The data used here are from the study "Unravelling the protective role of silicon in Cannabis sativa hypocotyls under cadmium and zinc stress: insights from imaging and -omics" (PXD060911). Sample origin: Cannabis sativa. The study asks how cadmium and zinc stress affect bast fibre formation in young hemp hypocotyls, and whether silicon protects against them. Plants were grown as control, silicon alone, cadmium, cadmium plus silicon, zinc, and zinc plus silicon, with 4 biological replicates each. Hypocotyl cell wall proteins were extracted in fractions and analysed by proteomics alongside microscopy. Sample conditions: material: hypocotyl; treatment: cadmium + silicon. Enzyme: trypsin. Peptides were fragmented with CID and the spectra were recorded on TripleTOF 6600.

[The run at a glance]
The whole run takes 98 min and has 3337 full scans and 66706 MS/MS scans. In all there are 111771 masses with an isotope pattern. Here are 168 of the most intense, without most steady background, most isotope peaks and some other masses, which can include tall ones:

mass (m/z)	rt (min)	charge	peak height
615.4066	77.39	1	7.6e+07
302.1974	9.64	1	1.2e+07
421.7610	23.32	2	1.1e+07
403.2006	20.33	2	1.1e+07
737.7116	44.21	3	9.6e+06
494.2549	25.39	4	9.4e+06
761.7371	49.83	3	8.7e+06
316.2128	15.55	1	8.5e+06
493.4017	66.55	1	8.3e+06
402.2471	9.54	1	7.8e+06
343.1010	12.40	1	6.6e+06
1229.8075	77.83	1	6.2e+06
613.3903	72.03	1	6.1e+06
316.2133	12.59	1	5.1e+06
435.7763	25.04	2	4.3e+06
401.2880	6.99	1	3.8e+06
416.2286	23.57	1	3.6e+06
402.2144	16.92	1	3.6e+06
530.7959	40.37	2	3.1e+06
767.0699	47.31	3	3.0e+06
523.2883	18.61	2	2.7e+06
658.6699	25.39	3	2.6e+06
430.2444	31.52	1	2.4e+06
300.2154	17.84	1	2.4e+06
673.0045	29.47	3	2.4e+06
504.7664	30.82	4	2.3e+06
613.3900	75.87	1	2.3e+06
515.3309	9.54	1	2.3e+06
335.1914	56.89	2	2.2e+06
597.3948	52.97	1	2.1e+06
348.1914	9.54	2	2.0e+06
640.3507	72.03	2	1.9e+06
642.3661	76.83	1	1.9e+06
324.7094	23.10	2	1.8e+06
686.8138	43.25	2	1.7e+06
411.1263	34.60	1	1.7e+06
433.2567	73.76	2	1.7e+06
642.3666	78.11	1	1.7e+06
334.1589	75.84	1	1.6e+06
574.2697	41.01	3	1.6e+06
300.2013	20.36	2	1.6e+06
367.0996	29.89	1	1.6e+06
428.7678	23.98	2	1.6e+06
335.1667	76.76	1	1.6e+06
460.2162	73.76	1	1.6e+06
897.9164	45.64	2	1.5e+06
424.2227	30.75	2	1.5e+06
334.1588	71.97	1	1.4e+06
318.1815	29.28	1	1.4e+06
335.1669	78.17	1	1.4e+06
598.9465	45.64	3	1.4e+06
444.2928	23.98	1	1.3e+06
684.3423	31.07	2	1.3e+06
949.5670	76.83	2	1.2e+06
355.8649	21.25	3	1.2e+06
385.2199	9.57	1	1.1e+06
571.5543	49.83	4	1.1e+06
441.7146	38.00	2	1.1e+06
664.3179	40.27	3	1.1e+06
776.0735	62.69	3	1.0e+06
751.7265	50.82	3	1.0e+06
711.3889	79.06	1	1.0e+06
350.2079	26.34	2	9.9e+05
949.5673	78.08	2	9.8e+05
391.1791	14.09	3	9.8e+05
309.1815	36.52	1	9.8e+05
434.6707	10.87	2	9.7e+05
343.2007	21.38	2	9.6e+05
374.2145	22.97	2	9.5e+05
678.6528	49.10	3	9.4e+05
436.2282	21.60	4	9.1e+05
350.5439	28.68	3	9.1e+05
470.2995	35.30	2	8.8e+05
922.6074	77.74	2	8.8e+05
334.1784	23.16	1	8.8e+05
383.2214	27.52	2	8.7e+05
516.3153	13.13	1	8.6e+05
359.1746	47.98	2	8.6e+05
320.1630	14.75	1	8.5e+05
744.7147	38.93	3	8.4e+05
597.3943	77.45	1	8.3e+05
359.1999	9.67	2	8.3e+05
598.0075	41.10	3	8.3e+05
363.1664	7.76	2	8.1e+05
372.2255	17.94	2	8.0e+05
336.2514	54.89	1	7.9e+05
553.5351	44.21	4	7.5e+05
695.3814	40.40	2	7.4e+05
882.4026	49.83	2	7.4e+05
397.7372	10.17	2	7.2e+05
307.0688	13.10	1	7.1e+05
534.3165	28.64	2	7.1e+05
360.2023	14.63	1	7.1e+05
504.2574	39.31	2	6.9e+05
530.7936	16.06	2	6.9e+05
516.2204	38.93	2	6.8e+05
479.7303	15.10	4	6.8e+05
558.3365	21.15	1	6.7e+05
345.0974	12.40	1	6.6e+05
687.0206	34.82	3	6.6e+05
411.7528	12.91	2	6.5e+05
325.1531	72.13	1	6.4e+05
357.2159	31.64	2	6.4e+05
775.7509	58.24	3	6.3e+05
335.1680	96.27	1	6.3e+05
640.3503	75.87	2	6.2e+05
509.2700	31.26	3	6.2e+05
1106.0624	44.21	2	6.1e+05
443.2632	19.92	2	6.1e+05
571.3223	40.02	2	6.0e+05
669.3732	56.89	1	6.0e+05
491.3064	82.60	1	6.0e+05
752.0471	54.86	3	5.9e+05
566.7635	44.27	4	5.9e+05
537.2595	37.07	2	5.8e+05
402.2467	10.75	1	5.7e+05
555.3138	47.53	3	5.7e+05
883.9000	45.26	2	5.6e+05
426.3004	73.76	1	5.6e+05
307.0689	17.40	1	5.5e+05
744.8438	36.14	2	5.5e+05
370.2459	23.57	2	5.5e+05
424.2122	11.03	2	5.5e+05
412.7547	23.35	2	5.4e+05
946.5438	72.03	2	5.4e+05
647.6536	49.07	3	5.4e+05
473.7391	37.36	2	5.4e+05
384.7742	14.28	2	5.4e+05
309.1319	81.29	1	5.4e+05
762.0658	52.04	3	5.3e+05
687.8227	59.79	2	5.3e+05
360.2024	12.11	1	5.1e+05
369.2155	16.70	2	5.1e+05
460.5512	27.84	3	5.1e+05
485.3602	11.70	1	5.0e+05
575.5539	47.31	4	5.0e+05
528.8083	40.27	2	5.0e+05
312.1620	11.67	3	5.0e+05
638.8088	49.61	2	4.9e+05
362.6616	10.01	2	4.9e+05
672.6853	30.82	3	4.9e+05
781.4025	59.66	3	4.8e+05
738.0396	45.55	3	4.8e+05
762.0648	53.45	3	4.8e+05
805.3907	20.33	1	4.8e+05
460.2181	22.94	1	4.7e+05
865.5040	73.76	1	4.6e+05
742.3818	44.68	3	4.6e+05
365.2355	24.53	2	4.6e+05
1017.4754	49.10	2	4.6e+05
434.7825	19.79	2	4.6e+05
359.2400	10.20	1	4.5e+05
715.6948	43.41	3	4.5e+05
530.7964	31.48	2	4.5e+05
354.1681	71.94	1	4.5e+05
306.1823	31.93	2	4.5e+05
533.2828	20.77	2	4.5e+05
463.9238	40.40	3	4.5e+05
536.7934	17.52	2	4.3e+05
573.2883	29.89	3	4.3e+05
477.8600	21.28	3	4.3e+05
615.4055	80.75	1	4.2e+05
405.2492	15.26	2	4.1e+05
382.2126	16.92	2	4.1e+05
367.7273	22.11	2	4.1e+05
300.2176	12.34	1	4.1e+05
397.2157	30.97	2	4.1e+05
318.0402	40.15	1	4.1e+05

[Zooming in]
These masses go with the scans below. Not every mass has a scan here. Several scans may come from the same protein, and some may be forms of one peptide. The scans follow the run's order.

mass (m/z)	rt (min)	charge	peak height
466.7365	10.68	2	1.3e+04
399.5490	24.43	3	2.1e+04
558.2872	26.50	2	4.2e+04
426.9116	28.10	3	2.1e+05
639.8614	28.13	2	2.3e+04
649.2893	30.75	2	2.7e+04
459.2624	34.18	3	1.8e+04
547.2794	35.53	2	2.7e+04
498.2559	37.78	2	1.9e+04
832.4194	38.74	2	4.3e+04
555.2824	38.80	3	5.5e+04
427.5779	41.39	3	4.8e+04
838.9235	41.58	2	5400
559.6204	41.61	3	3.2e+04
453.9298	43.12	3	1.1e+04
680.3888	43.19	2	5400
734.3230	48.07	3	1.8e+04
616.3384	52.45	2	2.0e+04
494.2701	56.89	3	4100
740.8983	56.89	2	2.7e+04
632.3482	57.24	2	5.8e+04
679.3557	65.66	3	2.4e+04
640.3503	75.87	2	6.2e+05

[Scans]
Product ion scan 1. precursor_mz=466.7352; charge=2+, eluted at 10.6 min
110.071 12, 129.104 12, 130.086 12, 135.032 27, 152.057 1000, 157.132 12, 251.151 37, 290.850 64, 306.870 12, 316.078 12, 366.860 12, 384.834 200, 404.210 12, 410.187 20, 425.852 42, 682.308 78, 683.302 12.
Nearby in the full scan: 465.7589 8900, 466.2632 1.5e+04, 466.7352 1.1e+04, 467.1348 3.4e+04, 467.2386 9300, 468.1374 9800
Putative peptide: LHYAASDR
Chance of being right: 90%
Source protein: Uncharacterized protein (A0A803NT58)
Matched peaks: y6 (682.308); b2 (251.151); y7++ (410.187); immonium H (110.071)

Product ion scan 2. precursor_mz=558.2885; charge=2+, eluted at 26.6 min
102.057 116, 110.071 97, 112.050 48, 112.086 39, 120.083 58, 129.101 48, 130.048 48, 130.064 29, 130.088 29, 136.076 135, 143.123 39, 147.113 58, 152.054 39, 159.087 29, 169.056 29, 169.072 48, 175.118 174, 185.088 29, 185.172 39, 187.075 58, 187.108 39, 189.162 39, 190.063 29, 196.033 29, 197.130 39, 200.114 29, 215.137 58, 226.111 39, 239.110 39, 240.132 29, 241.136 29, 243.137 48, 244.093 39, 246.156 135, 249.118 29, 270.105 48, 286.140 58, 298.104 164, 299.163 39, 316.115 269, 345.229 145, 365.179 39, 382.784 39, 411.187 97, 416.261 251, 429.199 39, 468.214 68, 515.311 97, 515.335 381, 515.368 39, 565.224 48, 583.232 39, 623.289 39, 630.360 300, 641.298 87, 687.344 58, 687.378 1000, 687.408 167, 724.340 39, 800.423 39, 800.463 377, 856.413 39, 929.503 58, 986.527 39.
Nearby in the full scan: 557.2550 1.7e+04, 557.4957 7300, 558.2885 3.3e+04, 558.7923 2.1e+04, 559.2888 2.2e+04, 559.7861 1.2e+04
Putative peptide: EGELGDVAVAR
Chance of being right: 99%
Source protein: Purple acid phosphatase (G4B88_019144, A0A7J6HM49)
Matched peaks: y7 (687.378); y5 (515.335); y8 (800.463); y6 (630.360); b3 (316.115); y4 (416.261); y1 (175.118); b3-H2O (298.104); y3 (345.229); y2 (246.156); a1 (102.057); b4-H2O (411.187); b5-H2O (468.214); b2 (187.075); LGD internal (286.140); y9 (929.503); immonium R-NH3 (112.086); b4 (429.199); b6-H2O (583.232); y10 (986.527)

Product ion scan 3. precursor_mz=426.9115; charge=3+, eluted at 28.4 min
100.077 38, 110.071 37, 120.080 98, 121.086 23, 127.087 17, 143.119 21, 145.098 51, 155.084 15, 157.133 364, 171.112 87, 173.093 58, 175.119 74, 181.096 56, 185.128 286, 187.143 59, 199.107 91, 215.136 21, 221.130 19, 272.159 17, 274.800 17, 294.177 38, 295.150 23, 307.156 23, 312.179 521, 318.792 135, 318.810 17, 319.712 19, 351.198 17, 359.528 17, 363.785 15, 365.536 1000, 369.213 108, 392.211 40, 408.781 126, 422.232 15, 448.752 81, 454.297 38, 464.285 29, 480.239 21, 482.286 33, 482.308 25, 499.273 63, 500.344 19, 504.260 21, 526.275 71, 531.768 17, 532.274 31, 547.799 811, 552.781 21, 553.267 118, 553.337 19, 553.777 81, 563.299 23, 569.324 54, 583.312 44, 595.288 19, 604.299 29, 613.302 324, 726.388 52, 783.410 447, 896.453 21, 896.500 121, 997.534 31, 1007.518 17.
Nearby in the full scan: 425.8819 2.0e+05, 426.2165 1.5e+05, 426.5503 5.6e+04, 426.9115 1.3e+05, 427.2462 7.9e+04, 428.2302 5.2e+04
Putative peptide: LAPTIGISVDHR
Chance of being right: 99%
Source protein: 60S ribosomal protein L13 (F8388_000217, A0A7J6F0Z1)
Matched peaks: y10+++ (365.536); y10++ (547.799); y2 (312.179); y7 (783.410); a2 (157.133); y5 (613.302); b2 (185.128); y8 (896.500); PTIG internal (369.213); PT internal (199.107); IG internal (171.112); y8++ (448.752); y1 (175.119); y4 (526.275); y9++ (499.273); PT-H2O internal (181.096); y6 (726.388); y11++ (583.312); y7++ (392.211); immonium H (110.071); y9 (997.534); y2-NH3 (295.150); y5++ (307.156); IG-CO internal (143.119); b6 (553.337); y5-H2O (595.288); TIG internal (272.159)

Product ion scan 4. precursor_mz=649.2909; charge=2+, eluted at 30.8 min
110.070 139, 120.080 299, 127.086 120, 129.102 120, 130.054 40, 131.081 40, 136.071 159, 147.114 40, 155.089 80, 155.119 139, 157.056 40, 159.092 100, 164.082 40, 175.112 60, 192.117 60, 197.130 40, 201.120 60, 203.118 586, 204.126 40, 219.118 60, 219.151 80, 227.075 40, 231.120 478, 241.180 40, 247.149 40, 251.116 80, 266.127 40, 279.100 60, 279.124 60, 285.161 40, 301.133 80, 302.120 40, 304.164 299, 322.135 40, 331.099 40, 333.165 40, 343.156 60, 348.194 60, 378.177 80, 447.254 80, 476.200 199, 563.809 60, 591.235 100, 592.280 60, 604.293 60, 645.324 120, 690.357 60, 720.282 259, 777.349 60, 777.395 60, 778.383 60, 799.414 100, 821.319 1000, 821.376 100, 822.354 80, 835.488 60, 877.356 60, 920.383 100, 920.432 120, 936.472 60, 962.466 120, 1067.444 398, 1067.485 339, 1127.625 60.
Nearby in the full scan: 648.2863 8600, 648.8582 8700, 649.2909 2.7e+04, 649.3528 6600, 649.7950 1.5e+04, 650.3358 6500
Putative peptide: VMFVTEDGDER
Chance of being right: 99%
Source protein: Purple acid phosphatase (G4B88_019144, A0A7J6HM49)
Matched peaks: y7 (821.319); a2 (203.118); b2 (231.120); y9 (1067.444); immonium F (120.080); y2 (304.164); y6 (720.282); y4 (476.200); y5 (591.235); y8 (920.383); b3 (378.177); b7 (822.354); VT internal (201.120)

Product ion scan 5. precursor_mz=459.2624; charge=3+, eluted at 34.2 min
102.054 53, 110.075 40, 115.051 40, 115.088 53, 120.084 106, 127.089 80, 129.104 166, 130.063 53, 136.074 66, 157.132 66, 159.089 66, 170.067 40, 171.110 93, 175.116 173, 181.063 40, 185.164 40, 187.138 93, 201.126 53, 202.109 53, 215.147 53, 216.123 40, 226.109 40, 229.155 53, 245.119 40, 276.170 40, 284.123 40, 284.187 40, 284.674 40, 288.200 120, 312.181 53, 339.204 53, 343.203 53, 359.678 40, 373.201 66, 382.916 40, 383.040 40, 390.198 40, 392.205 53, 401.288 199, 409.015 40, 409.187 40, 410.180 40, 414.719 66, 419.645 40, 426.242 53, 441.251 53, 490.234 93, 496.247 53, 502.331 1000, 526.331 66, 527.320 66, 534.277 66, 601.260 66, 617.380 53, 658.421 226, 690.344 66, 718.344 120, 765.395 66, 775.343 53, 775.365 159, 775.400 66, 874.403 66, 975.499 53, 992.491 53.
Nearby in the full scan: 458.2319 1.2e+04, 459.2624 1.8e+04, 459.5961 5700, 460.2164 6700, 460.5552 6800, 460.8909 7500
Putative peptide: KVDM[+15.9949]LDGVTILR
Chance of being right: 99%
Source protein: Large ribosomal subunit protein uL6 alpha-beta domain-containing protein (LOC115716386, A0A7J6GBM4)
Matched peaks: y4 (502.331); y6 (658.421); y3 (401.288); y1 (175.116); b7 (775.365); y2 (288.200); b6 (718.344); b4 (490.234); b3 (343.203); b9 (975.499); b6++ (359.678)

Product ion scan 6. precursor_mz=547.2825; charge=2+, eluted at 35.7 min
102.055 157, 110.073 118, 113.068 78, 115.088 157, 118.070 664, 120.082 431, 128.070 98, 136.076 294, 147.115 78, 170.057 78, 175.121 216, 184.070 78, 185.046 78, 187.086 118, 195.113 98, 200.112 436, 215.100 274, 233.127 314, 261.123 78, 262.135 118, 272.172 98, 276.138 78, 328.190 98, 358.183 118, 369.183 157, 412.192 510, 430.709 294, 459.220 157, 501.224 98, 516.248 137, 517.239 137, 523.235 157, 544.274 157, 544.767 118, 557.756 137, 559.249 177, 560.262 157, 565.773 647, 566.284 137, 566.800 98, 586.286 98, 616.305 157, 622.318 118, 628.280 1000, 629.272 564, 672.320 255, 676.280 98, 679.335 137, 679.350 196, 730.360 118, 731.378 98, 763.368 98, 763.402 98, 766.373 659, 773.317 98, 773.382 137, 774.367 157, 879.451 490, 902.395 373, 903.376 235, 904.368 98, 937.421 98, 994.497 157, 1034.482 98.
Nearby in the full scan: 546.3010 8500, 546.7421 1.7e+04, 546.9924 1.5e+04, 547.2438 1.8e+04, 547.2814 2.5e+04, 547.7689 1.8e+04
Putative peptide: VDISGVNFDK
Chance of being right: 99%
Source protein: Large ribosomal subunit protein uL6 N-terminal domain-containing protein (LOC115698956, A0A803QP71)
Matched peaks: y7 (766.373); y8 (879.451); immonium F (120.082); b2 (215.100); y9 (994.497); y6 (679.335); y2 (262.135); y5 (622.318); b3 (328.190); y1 (147.115)

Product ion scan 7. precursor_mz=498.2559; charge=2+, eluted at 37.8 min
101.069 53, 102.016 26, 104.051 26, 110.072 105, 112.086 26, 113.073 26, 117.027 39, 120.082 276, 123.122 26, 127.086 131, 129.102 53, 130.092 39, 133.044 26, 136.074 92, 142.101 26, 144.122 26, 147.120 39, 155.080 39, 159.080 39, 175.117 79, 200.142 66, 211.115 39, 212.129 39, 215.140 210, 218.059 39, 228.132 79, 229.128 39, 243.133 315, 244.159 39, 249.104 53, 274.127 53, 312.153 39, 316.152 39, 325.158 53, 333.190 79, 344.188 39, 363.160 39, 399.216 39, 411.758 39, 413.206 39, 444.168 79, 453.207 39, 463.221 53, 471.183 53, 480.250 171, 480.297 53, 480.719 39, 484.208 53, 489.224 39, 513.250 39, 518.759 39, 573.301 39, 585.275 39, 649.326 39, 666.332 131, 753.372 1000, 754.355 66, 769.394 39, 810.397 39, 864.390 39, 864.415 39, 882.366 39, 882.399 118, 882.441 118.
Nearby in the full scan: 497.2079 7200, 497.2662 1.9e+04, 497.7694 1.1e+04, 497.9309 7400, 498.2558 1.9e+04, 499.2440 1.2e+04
Putative peptide: IESWFGTR
Chance of being right: 95%
Source protein: Large ribosomal subunit protein uL6 alpha-beta domain-containing protein (LOC115716386, A0A7J6GBM4)
Matched peaks: y6 (753.372); b2 (243.133); immonium F (120.082); a2 (215.140); y4 (480.250); y5 (666.332); y7 (882.399); y1 (175.117); y3 (333.190); y5-NH3++ (325.158); y4-NH3 (463.221); b3-H2O (312.153); y7-H2O (864.390); immonium R-NH3 (112.086)

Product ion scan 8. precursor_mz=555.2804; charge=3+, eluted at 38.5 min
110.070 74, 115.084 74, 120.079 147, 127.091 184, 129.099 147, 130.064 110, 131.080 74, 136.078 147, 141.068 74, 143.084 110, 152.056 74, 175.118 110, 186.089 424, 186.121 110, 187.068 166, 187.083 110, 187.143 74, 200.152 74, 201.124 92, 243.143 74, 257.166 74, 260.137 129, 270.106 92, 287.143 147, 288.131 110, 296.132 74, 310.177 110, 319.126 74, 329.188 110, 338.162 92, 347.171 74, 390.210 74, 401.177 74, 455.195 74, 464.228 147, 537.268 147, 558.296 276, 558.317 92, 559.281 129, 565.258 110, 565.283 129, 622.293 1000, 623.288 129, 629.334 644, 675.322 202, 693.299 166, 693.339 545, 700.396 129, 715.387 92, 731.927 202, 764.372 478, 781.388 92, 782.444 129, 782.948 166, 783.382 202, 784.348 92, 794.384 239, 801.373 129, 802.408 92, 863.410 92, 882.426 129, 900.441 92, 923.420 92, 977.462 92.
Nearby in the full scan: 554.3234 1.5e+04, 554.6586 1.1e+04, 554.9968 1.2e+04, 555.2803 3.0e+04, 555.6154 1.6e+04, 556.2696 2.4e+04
Putative peptide: GQTWTLNVAAGTAM[+15.9949]AR
Chance of being right: 90%
Source protein: Thaumatin-like protein (A0A803PKZ5)
Matched peaks: y6 (622.293); y7-CH4SO (629.334); y7 (693.339); y8 (764.372); b2 (186.089); y6-CH4SO (558.296); y7-H2O (675.322); b7-H2O (783.382); y4 (464.228); y11-NH3++ (537.268); y5 (565.283); y1 (175.118); b3-NH3 (270.106); y7-H2O++ (338.162); b7-NH3 (784.348); b8 (900.441); y7++ (347.171); b4-H2O (455.195)

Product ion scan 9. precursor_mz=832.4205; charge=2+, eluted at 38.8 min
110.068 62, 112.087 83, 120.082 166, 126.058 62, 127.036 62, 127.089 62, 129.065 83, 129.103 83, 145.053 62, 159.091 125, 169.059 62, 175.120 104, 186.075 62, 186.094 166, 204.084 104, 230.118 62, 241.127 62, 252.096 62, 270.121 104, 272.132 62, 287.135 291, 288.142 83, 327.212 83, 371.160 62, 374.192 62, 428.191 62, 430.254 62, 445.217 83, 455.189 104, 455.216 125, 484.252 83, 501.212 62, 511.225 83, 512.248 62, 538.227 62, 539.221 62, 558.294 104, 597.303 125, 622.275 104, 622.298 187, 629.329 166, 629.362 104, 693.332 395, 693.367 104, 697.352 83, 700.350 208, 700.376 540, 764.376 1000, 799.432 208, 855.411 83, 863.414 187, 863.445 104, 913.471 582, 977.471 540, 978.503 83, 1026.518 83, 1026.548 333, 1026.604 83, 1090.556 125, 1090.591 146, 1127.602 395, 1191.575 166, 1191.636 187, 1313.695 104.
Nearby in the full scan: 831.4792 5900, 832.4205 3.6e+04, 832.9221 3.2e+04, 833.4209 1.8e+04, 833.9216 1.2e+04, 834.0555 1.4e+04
The same neutral mass as scan 8, at another charge and at about the same time. Shared peaks include that scan's y1, y6, y7 and y8.
Putative peptide: GQTWTLNVAAGTAM[+15.9949]AR
Chance of being right: 99%
Source protein: Thaumatin-like protein (A0A803PKZ5)
Matched peaks: y8 (764.376); y8-CH4SO (700.376); y10 (977.471); y7 (693.332); b3 (287.135); y6 (622.298); y12 (1191.636); immonium W (159.091); y11 (1090.556); y1 (175.120); y9 (863.445); y13-CH4SO (1313.695); immonium R-NH3 (112.087); b2-NH3 (169.059)

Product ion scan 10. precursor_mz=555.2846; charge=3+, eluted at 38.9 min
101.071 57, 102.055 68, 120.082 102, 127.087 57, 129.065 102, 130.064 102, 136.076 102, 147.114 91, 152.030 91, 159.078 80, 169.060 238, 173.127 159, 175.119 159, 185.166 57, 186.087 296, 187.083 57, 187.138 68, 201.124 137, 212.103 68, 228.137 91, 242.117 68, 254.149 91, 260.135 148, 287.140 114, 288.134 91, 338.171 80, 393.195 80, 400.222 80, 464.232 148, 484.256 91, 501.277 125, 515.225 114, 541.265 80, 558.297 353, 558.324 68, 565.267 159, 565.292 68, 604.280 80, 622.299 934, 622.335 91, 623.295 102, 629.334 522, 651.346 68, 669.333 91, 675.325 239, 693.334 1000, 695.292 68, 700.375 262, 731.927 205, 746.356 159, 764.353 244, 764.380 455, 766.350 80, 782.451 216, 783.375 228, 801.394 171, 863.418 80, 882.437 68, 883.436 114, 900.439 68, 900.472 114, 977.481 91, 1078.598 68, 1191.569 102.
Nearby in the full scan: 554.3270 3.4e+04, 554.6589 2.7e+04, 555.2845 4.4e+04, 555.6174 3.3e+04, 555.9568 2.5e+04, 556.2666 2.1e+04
The same neutral mass as scan 9, in a different charge state and at about the same time. Recurring here: that scan's b3, y1, y6, y7, y8 and y10.
Putative peptide: GQTWTLNVAAGTAM[+15.9949]AR
Chance of being right: 99%
Source protein: Thaumatin-like protein (A0A803PKZ5)
Matched peaks: y7 (693.334); y6 (622.299); y8 (764.380); b2 (186.087); y8-CH4SO (700.375); y7-H2O (675.325); b2-NH3 (169.060); b7-H2O (783.375); b7 (801.394); y1 (175.119); y5 (565.267); y8-H2O (746.356); y4 (464.232); y5-CH4SO (501.277); b3 (287.140); b8-NH3 (883.436); b8 (900.472); AG internal (129.065); LN internal (228.137); TW internal (288.134); b6-H2O (669.333); y10 (977.481); GT internal (159.078); y7-H2O++ (338.171); y3 (393.195); y6-H2O (604.280); b8-H2O (882.437); immonium Q (101.071)

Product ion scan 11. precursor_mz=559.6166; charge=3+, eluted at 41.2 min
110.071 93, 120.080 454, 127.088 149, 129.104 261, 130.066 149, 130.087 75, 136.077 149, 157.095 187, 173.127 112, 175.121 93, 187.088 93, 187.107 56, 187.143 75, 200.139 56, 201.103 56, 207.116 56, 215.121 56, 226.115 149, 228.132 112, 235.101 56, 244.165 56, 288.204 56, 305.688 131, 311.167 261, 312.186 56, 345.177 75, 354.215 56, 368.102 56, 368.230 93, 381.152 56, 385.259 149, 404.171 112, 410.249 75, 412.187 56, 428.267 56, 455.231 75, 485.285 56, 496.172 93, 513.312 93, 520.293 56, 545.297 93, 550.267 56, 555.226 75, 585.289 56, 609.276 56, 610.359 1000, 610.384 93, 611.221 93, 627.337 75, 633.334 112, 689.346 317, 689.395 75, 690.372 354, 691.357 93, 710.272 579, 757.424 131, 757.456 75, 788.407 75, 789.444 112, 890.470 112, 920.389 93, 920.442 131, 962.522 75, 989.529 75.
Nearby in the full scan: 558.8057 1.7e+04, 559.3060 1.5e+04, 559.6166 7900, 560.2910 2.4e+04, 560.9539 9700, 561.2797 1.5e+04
Putative peptide: DDHQDVPIFPQPIR
Chance of being right: 99%
Source protein: Purple acid phosphatase (G4B88_019144, A0A7J6HM49)
Matched peaks: y5 (610.359); b6 (710.272); immonium F (120.080); y3 (385.259); y5++ (305.688); y6 (757.424); b7++ (404.171); immonium H (110.071); y1 (175.121); y3-NH3 (368.230); b4 (496.172); y4 (513.312); y2 (288.204); DHQ internal (381.152)

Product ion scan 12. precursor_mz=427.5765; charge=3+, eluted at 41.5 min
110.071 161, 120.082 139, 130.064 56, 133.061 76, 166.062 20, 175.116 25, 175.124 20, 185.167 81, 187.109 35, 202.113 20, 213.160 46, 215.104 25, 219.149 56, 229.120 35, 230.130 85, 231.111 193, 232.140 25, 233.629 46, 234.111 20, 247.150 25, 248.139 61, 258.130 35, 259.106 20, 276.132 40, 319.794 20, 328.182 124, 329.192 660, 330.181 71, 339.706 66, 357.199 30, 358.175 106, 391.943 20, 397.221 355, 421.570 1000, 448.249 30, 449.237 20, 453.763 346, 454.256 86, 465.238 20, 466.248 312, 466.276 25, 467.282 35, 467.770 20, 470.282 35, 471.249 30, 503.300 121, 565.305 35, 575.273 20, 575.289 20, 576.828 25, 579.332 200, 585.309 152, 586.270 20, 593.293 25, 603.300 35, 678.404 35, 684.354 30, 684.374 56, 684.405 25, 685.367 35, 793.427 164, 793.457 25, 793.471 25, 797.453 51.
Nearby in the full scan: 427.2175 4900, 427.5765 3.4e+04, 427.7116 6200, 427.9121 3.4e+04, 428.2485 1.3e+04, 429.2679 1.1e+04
Putative peptide: QFVIDVLHPGR
Chance of being right: 99%
Source protein: 40S ribosomal protein S24 (G4B88_026306, A0A7J6FXI1)
Matched peaks: precursor-H2O+++ (421.570); y3 (329.192); y7++ (397.221); y8++ (453.763); y4 (466.248); y5 (579.332); y7 (793.427); immonium H (110.071); b5-H2O (585.309); immonium F (120.082); y9++ (503.300); b3-NH3 (358.175); y6++ (339.706); a2 (248.139); b6-H2O (684.374); b7-H2O (797.453); VI internal (213.160); y4++ (233.629); b2 (276.132); ID internal (229.120); b4-H2O (470.282); y6 (678.404); b6-NH3 (685.367); b3-H2O (357.199); y1 (175.116); y2 (232.140); y10++ (576.828); b2-NH3 (259.106)

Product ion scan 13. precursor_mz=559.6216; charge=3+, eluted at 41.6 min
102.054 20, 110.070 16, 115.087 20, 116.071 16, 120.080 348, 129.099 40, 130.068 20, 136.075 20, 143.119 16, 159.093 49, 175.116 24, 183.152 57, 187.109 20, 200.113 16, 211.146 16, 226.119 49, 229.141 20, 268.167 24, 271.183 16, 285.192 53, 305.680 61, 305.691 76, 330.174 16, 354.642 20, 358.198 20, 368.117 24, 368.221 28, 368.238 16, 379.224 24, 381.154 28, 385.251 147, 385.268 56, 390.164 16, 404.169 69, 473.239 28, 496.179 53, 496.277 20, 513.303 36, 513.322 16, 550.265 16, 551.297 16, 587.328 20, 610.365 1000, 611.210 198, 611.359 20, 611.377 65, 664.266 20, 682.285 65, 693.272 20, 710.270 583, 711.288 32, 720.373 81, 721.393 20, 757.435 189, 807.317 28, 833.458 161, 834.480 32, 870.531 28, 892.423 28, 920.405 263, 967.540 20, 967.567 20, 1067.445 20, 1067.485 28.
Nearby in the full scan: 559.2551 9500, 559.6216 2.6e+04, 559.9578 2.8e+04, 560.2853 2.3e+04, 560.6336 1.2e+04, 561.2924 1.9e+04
The same precursor as scan 11 and at about the same time. The peaks in common include that scan's b6, b7++, y1, y3, y4, y5, y5++ and y6.
Putative peptide: DDHQDVPIFPQPIR
Chance of being right: 99%
Source protein: Purple acid phosphatase (G4B88_019144, A0A7J6HM49)
Matched peaks: y5 (610.365); b6 (710.270); immonium F (120.080); b8 (920.405); b5 (611.210); y6 (757.435); y3 (385.251); y5++ (305.691); b7++ (404.169); b4 (496.179); PQ internal (226.119); DHQ internal (381.154); b7 (807.317); y7 (870.531); b9 (1067.485); y1 (175.116); b3 (368.117); y6++ (379.224); y8 (967.567); immonium H (110.070); PI internal (211.146); y4 (513.322)

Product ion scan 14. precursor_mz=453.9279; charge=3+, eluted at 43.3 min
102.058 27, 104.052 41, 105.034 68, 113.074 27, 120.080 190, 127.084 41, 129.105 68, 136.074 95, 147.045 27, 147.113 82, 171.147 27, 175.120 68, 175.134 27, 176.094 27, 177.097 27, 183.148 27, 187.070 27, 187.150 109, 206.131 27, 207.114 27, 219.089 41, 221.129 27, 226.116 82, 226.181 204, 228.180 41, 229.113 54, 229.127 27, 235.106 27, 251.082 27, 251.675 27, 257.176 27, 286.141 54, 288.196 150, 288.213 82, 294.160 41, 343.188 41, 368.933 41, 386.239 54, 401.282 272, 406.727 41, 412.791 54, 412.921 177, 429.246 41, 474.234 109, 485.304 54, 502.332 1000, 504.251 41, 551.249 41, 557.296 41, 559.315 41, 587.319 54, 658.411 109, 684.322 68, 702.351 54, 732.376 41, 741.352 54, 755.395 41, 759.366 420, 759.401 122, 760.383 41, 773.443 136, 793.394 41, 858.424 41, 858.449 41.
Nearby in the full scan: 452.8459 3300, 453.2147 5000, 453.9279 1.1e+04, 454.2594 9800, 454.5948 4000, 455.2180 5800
Compared with scan 5, the neutral mass is about 16.00 Da lighter. The peaks in common include that scan's y1, y2, y3, y4 and y6. Shifted by that mass: that scan's b4 to 474.234, b6 to 702.351, b7 to 759.366.
Putative peptide: KVDMLDGVTILR
Chance of being right: 99%
Source protein: Large ribosomal subunit protein uL6 alpha-beta domain-containing protein (LOC115716386, A0A7J6GBM4)
Matched peaks: y4 (502.332); b7 (759.366); y3 (401.282); y2 (288.196); y7 (773.443); b4 (474.234); y6 (658.411); y1 (175.120); b6-H2O (684.322); b4-NH3++ (229.113); y4-NH3 (485.304); b5 (587.319); b6 (702.351); b7-H2O (741.352); immonium M (104.052); b5++ (294.160); b8 (858.449); y4++ (251.675)

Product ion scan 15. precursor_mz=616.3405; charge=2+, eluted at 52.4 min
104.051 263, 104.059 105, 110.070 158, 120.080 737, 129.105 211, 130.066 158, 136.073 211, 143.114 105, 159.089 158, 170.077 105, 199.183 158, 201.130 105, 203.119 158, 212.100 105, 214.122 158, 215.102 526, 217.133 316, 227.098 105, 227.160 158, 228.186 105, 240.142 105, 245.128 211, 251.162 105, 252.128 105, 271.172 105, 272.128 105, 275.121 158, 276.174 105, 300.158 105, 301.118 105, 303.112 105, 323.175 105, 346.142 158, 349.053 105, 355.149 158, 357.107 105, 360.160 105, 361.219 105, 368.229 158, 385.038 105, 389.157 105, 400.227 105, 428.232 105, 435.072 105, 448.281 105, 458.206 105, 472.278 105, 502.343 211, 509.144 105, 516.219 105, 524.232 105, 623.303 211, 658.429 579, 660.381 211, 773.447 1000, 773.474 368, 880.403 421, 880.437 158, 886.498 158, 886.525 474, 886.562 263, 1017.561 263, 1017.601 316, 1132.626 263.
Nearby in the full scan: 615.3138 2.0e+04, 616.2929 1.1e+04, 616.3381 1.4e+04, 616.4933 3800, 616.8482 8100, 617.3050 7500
Against scan 14, the neutral mass is about 128.10 Da lighter. The peaks in common include that scan's y4 and y7. Moved by the same mass: scan 14's b4 to 346.142 (b3 here).
Putative peptide: VDMLDGVTILR
Chance of being right: 99%
Source protein: Large ribosomal subunit protein uL6 alpha-beta domain-containing protein (LOC115716386, A0A7J6GBM4)
Matched peaks: y7 (773.447); y6 (658.429); b2 (215.102); y8 (886.525); immonium M (104.051); y9 (1017.561); y4 (502.343); b3 (346.142); y2-NH3 (271.172); DML internal (360.160)

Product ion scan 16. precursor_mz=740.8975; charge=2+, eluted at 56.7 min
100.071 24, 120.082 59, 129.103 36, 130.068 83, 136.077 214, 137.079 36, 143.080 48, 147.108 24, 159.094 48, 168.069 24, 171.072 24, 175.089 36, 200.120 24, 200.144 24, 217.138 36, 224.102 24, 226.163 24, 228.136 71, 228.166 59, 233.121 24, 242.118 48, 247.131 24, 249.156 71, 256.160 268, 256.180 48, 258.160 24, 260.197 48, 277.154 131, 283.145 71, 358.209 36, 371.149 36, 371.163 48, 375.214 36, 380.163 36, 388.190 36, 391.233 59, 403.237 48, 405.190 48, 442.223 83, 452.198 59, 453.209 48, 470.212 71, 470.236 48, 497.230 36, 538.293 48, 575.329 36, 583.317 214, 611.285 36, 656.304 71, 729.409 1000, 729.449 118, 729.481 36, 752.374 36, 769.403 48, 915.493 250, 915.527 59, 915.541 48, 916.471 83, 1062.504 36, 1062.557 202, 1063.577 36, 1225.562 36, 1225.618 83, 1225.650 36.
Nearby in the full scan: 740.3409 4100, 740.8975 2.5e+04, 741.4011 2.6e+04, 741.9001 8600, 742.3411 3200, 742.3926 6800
Putative peptide: AALYFWPGSEVIK
Chance of being right: 99%
Source protein: Uncharacterized protein (A0A803NT58)
Matched peaks: y7 (729.409); b3 (256.160); y8 (915.493); immonium Y (136.077); y9 (1062.557); LY internal (277.154); y10 (1225.618); LY-CO internal (249.156); immonium F (120.082); a3 (228.166); b2 (143.080); immonium W (159.094); y2 (260.197); y1-H2O (129.103); immonium Y 13C (137.079); y5 (575.329); b6 (752.374)

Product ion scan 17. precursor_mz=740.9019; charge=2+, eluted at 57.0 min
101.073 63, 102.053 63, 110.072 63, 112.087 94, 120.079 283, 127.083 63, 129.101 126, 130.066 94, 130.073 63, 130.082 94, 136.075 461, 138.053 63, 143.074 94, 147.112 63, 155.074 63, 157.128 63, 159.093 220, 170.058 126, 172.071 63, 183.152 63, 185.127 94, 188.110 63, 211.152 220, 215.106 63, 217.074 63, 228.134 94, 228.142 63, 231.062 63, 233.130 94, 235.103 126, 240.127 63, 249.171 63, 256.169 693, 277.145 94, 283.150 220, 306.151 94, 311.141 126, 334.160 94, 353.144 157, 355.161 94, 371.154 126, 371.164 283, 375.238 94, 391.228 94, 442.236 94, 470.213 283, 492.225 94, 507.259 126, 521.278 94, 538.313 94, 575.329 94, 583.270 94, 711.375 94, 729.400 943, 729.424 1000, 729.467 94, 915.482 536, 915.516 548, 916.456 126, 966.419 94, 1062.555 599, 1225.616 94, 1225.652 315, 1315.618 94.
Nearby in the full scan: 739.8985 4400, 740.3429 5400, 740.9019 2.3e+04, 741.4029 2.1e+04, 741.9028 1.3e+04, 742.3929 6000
Same precursor as scan 16 and at about the same time. Shared peaks include that scan's y5, y7, y8, y9 and y10.
Putative peptide: AALYFWPGSEVIK
Chance of being right: 99%
Source protein: Uncharacterized protein (A0A803NT58)
Matched peaks: y7 (729.424); b3 (256.169); y9 (1062.555); y8 (915.482); immonium Y (136.075); immonium F (120.079); immonium W (159.093); y1-H2O (129.101); PGSE internal (371.154); y5 (575.329); y10 (1225.616); immonium E (102.053); y1 (147.112)

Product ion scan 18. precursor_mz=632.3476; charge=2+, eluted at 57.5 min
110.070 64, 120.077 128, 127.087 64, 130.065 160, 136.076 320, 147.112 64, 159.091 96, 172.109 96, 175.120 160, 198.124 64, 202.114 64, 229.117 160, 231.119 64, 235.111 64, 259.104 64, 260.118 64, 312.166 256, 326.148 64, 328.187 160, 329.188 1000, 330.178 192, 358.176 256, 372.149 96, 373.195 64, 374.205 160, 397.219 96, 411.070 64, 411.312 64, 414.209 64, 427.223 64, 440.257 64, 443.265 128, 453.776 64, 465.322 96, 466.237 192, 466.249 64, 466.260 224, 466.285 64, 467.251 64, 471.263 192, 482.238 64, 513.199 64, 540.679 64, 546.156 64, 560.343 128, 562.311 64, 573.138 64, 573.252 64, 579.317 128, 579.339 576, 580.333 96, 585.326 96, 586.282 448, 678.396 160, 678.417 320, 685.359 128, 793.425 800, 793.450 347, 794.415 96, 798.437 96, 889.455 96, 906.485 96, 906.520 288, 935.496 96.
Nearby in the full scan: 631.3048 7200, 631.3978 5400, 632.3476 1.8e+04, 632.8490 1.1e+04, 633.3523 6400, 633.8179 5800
Against scan 12, the neutral mass is about 17.03 Da lighter. The peaks in common include scan 12's y1, y3, y4, y5, y6, y7 and y7++. Moved by the same mass: scan 12's b2 to 259.104.
Putative peptide: [-17.0265]-QFVIDVLHPGR
Chance of being right: 99%
Source protein: 40S ribosomal protein S24 (G4B88_026306, A0A7J6FXI1)
Matched peaks: y3 (329.188); y7 (793.425); y5 (579.339); b5 (586.282); y8 (906.520); y3-NH3 (312.166); b3 (358.176); a3 (330.178); b4 (471.263); y1 (175.120); ID internal (229.117); VID internal (328.187); y6 (678.396); a4 (443.265); b6 (685.359); y7++ (397.219); b7 (798.437); b8 (935.496); immonium H (110.070); b2 (259.104); y4 (466.249); y5-NH3 (562.311)

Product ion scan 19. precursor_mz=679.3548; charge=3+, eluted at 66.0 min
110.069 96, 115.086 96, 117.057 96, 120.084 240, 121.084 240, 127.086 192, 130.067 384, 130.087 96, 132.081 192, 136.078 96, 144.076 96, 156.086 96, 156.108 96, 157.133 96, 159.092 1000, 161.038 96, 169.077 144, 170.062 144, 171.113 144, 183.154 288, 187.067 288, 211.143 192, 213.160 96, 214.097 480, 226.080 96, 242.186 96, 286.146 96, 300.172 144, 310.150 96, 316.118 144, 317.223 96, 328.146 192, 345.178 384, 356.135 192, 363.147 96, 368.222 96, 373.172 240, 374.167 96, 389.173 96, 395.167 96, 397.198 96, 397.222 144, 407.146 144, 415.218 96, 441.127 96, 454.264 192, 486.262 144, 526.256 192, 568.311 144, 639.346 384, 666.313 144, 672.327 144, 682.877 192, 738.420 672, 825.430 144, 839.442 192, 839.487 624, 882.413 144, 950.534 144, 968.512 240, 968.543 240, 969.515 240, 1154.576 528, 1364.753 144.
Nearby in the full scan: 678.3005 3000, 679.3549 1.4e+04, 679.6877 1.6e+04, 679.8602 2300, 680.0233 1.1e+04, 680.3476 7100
Putative peptide: WWLGEPLWETVANHGLK
Chance of being right: 99%
Source protein: Uncharacterized protein (A0A803NT58)
Matched peaks: immonium W (159.092); y7 (738.420); y8 (839.487); y10 (1154.576); a2 (345.178); y6 (639.346); b2 (373.172); y9 (968.512); y9 13C (969.515); y12++ (682.877); b3 (486.262); y5 (568.311); b5 (672.327); y9-H2O (950.534); y12 (1364.753); immonium H (110.069); y1-NH3 (130.087); y3 (317.223)

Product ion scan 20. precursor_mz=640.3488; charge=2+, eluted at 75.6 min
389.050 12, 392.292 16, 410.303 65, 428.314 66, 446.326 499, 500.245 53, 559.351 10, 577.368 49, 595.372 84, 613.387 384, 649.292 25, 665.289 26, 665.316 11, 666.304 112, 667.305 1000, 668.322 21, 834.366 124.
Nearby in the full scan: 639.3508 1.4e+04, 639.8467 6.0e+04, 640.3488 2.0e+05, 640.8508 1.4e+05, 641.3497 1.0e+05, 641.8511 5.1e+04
Putative peptide: no peptide assigned

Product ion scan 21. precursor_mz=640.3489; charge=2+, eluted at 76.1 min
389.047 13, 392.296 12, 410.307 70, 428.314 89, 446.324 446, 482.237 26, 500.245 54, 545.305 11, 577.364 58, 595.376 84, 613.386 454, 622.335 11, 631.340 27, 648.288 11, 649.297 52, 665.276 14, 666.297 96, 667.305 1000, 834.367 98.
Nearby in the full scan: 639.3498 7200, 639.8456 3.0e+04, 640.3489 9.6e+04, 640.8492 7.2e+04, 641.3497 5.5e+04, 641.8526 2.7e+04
Putative peptide: unassigned

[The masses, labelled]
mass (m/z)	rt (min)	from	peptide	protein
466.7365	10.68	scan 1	LHYAASDR	Uncharacterized protein (A0A803NT58)
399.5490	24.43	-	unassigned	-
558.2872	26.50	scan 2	EGELGDVAVAR	Purple acid phosphatase (A0A7J6HM49)
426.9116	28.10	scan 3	LAPTIGISVDHR	60S ribosomal protein L13 (A0A7J6F0Z1)
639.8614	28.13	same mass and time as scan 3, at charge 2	LAPTIGISVDHR	60S ribosomal protein L13 (A0A7J6F0Z1)
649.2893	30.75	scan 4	VMFVTEDGDER	Purple acid phosphatase (A0A7J6HM49)
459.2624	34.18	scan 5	KVDM[+15.9949]LDGVTILR	Large ribosomal subunit protein uL6 alpha-beta domain-containing protein (A0A7J6GBM4)
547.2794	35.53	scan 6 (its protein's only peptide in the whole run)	VDISGVNFDK	Large ribosomal subunit protein uL6 N-terminal domain-containing protein (A0A803QP71) (rests on one peptide)
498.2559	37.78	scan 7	IESWFGTR	Large ribosomal subunit protein uL6 alpha-beta domain-containing protein (A0A7J6GBM4)
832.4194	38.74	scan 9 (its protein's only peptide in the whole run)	GQTWTLNVAAGTAM[+15.9949]AR	Thaumatin-like protein (A0A803PKZ5) (rests on one peptide)
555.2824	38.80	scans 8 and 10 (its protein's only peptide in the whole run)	GQTWTLNVAAGTAM[+15.9949]AR	Thaumatin-like protein (A0A803PKZ5) (rests on one peptide)
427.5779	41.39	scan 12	QFVIDVLHPGR	40S ribosomal protein S24 (A0A7J6FXI1)
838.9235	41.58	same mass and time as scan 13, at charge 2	DDHQDVPIFPQPIR	Purple acid phosphatase (A0A7J6HM49)
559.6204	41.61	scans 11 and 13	DDHQDVPIFPQPIR	Purple acid phosphatase (A0A7J6HM49)
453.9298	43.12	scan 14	KVDMLDGVTILR	Large ribosomal subunit protein uL6 alpha-beta domain-containing protein (A0A7J6GBM4)
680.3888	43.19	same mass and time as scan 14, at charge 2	KVDMLDGVTILR	Large ribosomal subunit protein uL6 alpha-beta domain-containing protein (A0A7J6GBM4)
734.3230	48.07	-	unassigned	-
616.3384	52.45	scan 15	VDMLDGVTILR	Large ribosomal subunit protein uL6 alpha-beta domain-containing protein (A0A7J6GBM4)
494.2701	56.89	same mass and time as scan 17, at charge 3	AALYFWPGSEVIK	Uncharacterized protein (A0A803NT58)
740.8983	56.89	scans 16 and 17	AALYFWPGSEVIK	Uncharacterized protein (A0A803NT58)
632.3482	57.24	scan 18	[-17.0265]-QFVIDVLHPGR	40S ribosomal protein S24 (A0A7J6FXI1)
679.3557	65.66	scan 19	WWLGEPLWETVANHGLK	Uncharacterized protein (A0A803NT58)
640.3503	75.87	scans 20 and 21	unassigned	-

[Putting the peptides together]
- Scans 1, 16, 17 and 19: 3 peptides of Uncharacterized protein (A0A803NT58). These scans cover residues 189-218 and 393-400 of its 492 residues.
- Scans 2, 4, 11 and 13: 3 peptides of Purple acid phosphatase (G4B88_019144, A0A7J6HM49). These scans cover residues 171-181, 189-199 and 542-555 of its 672 residues.
- Scans 5, 7, 14 and 15: 3 peptides of Large ribosomal subunit protein uL6 alpha-beta domain-containing protein (LOC115716386, A0A7J6GBM4). These scans cover residues 59-66 and 127-138 of its 193 residues.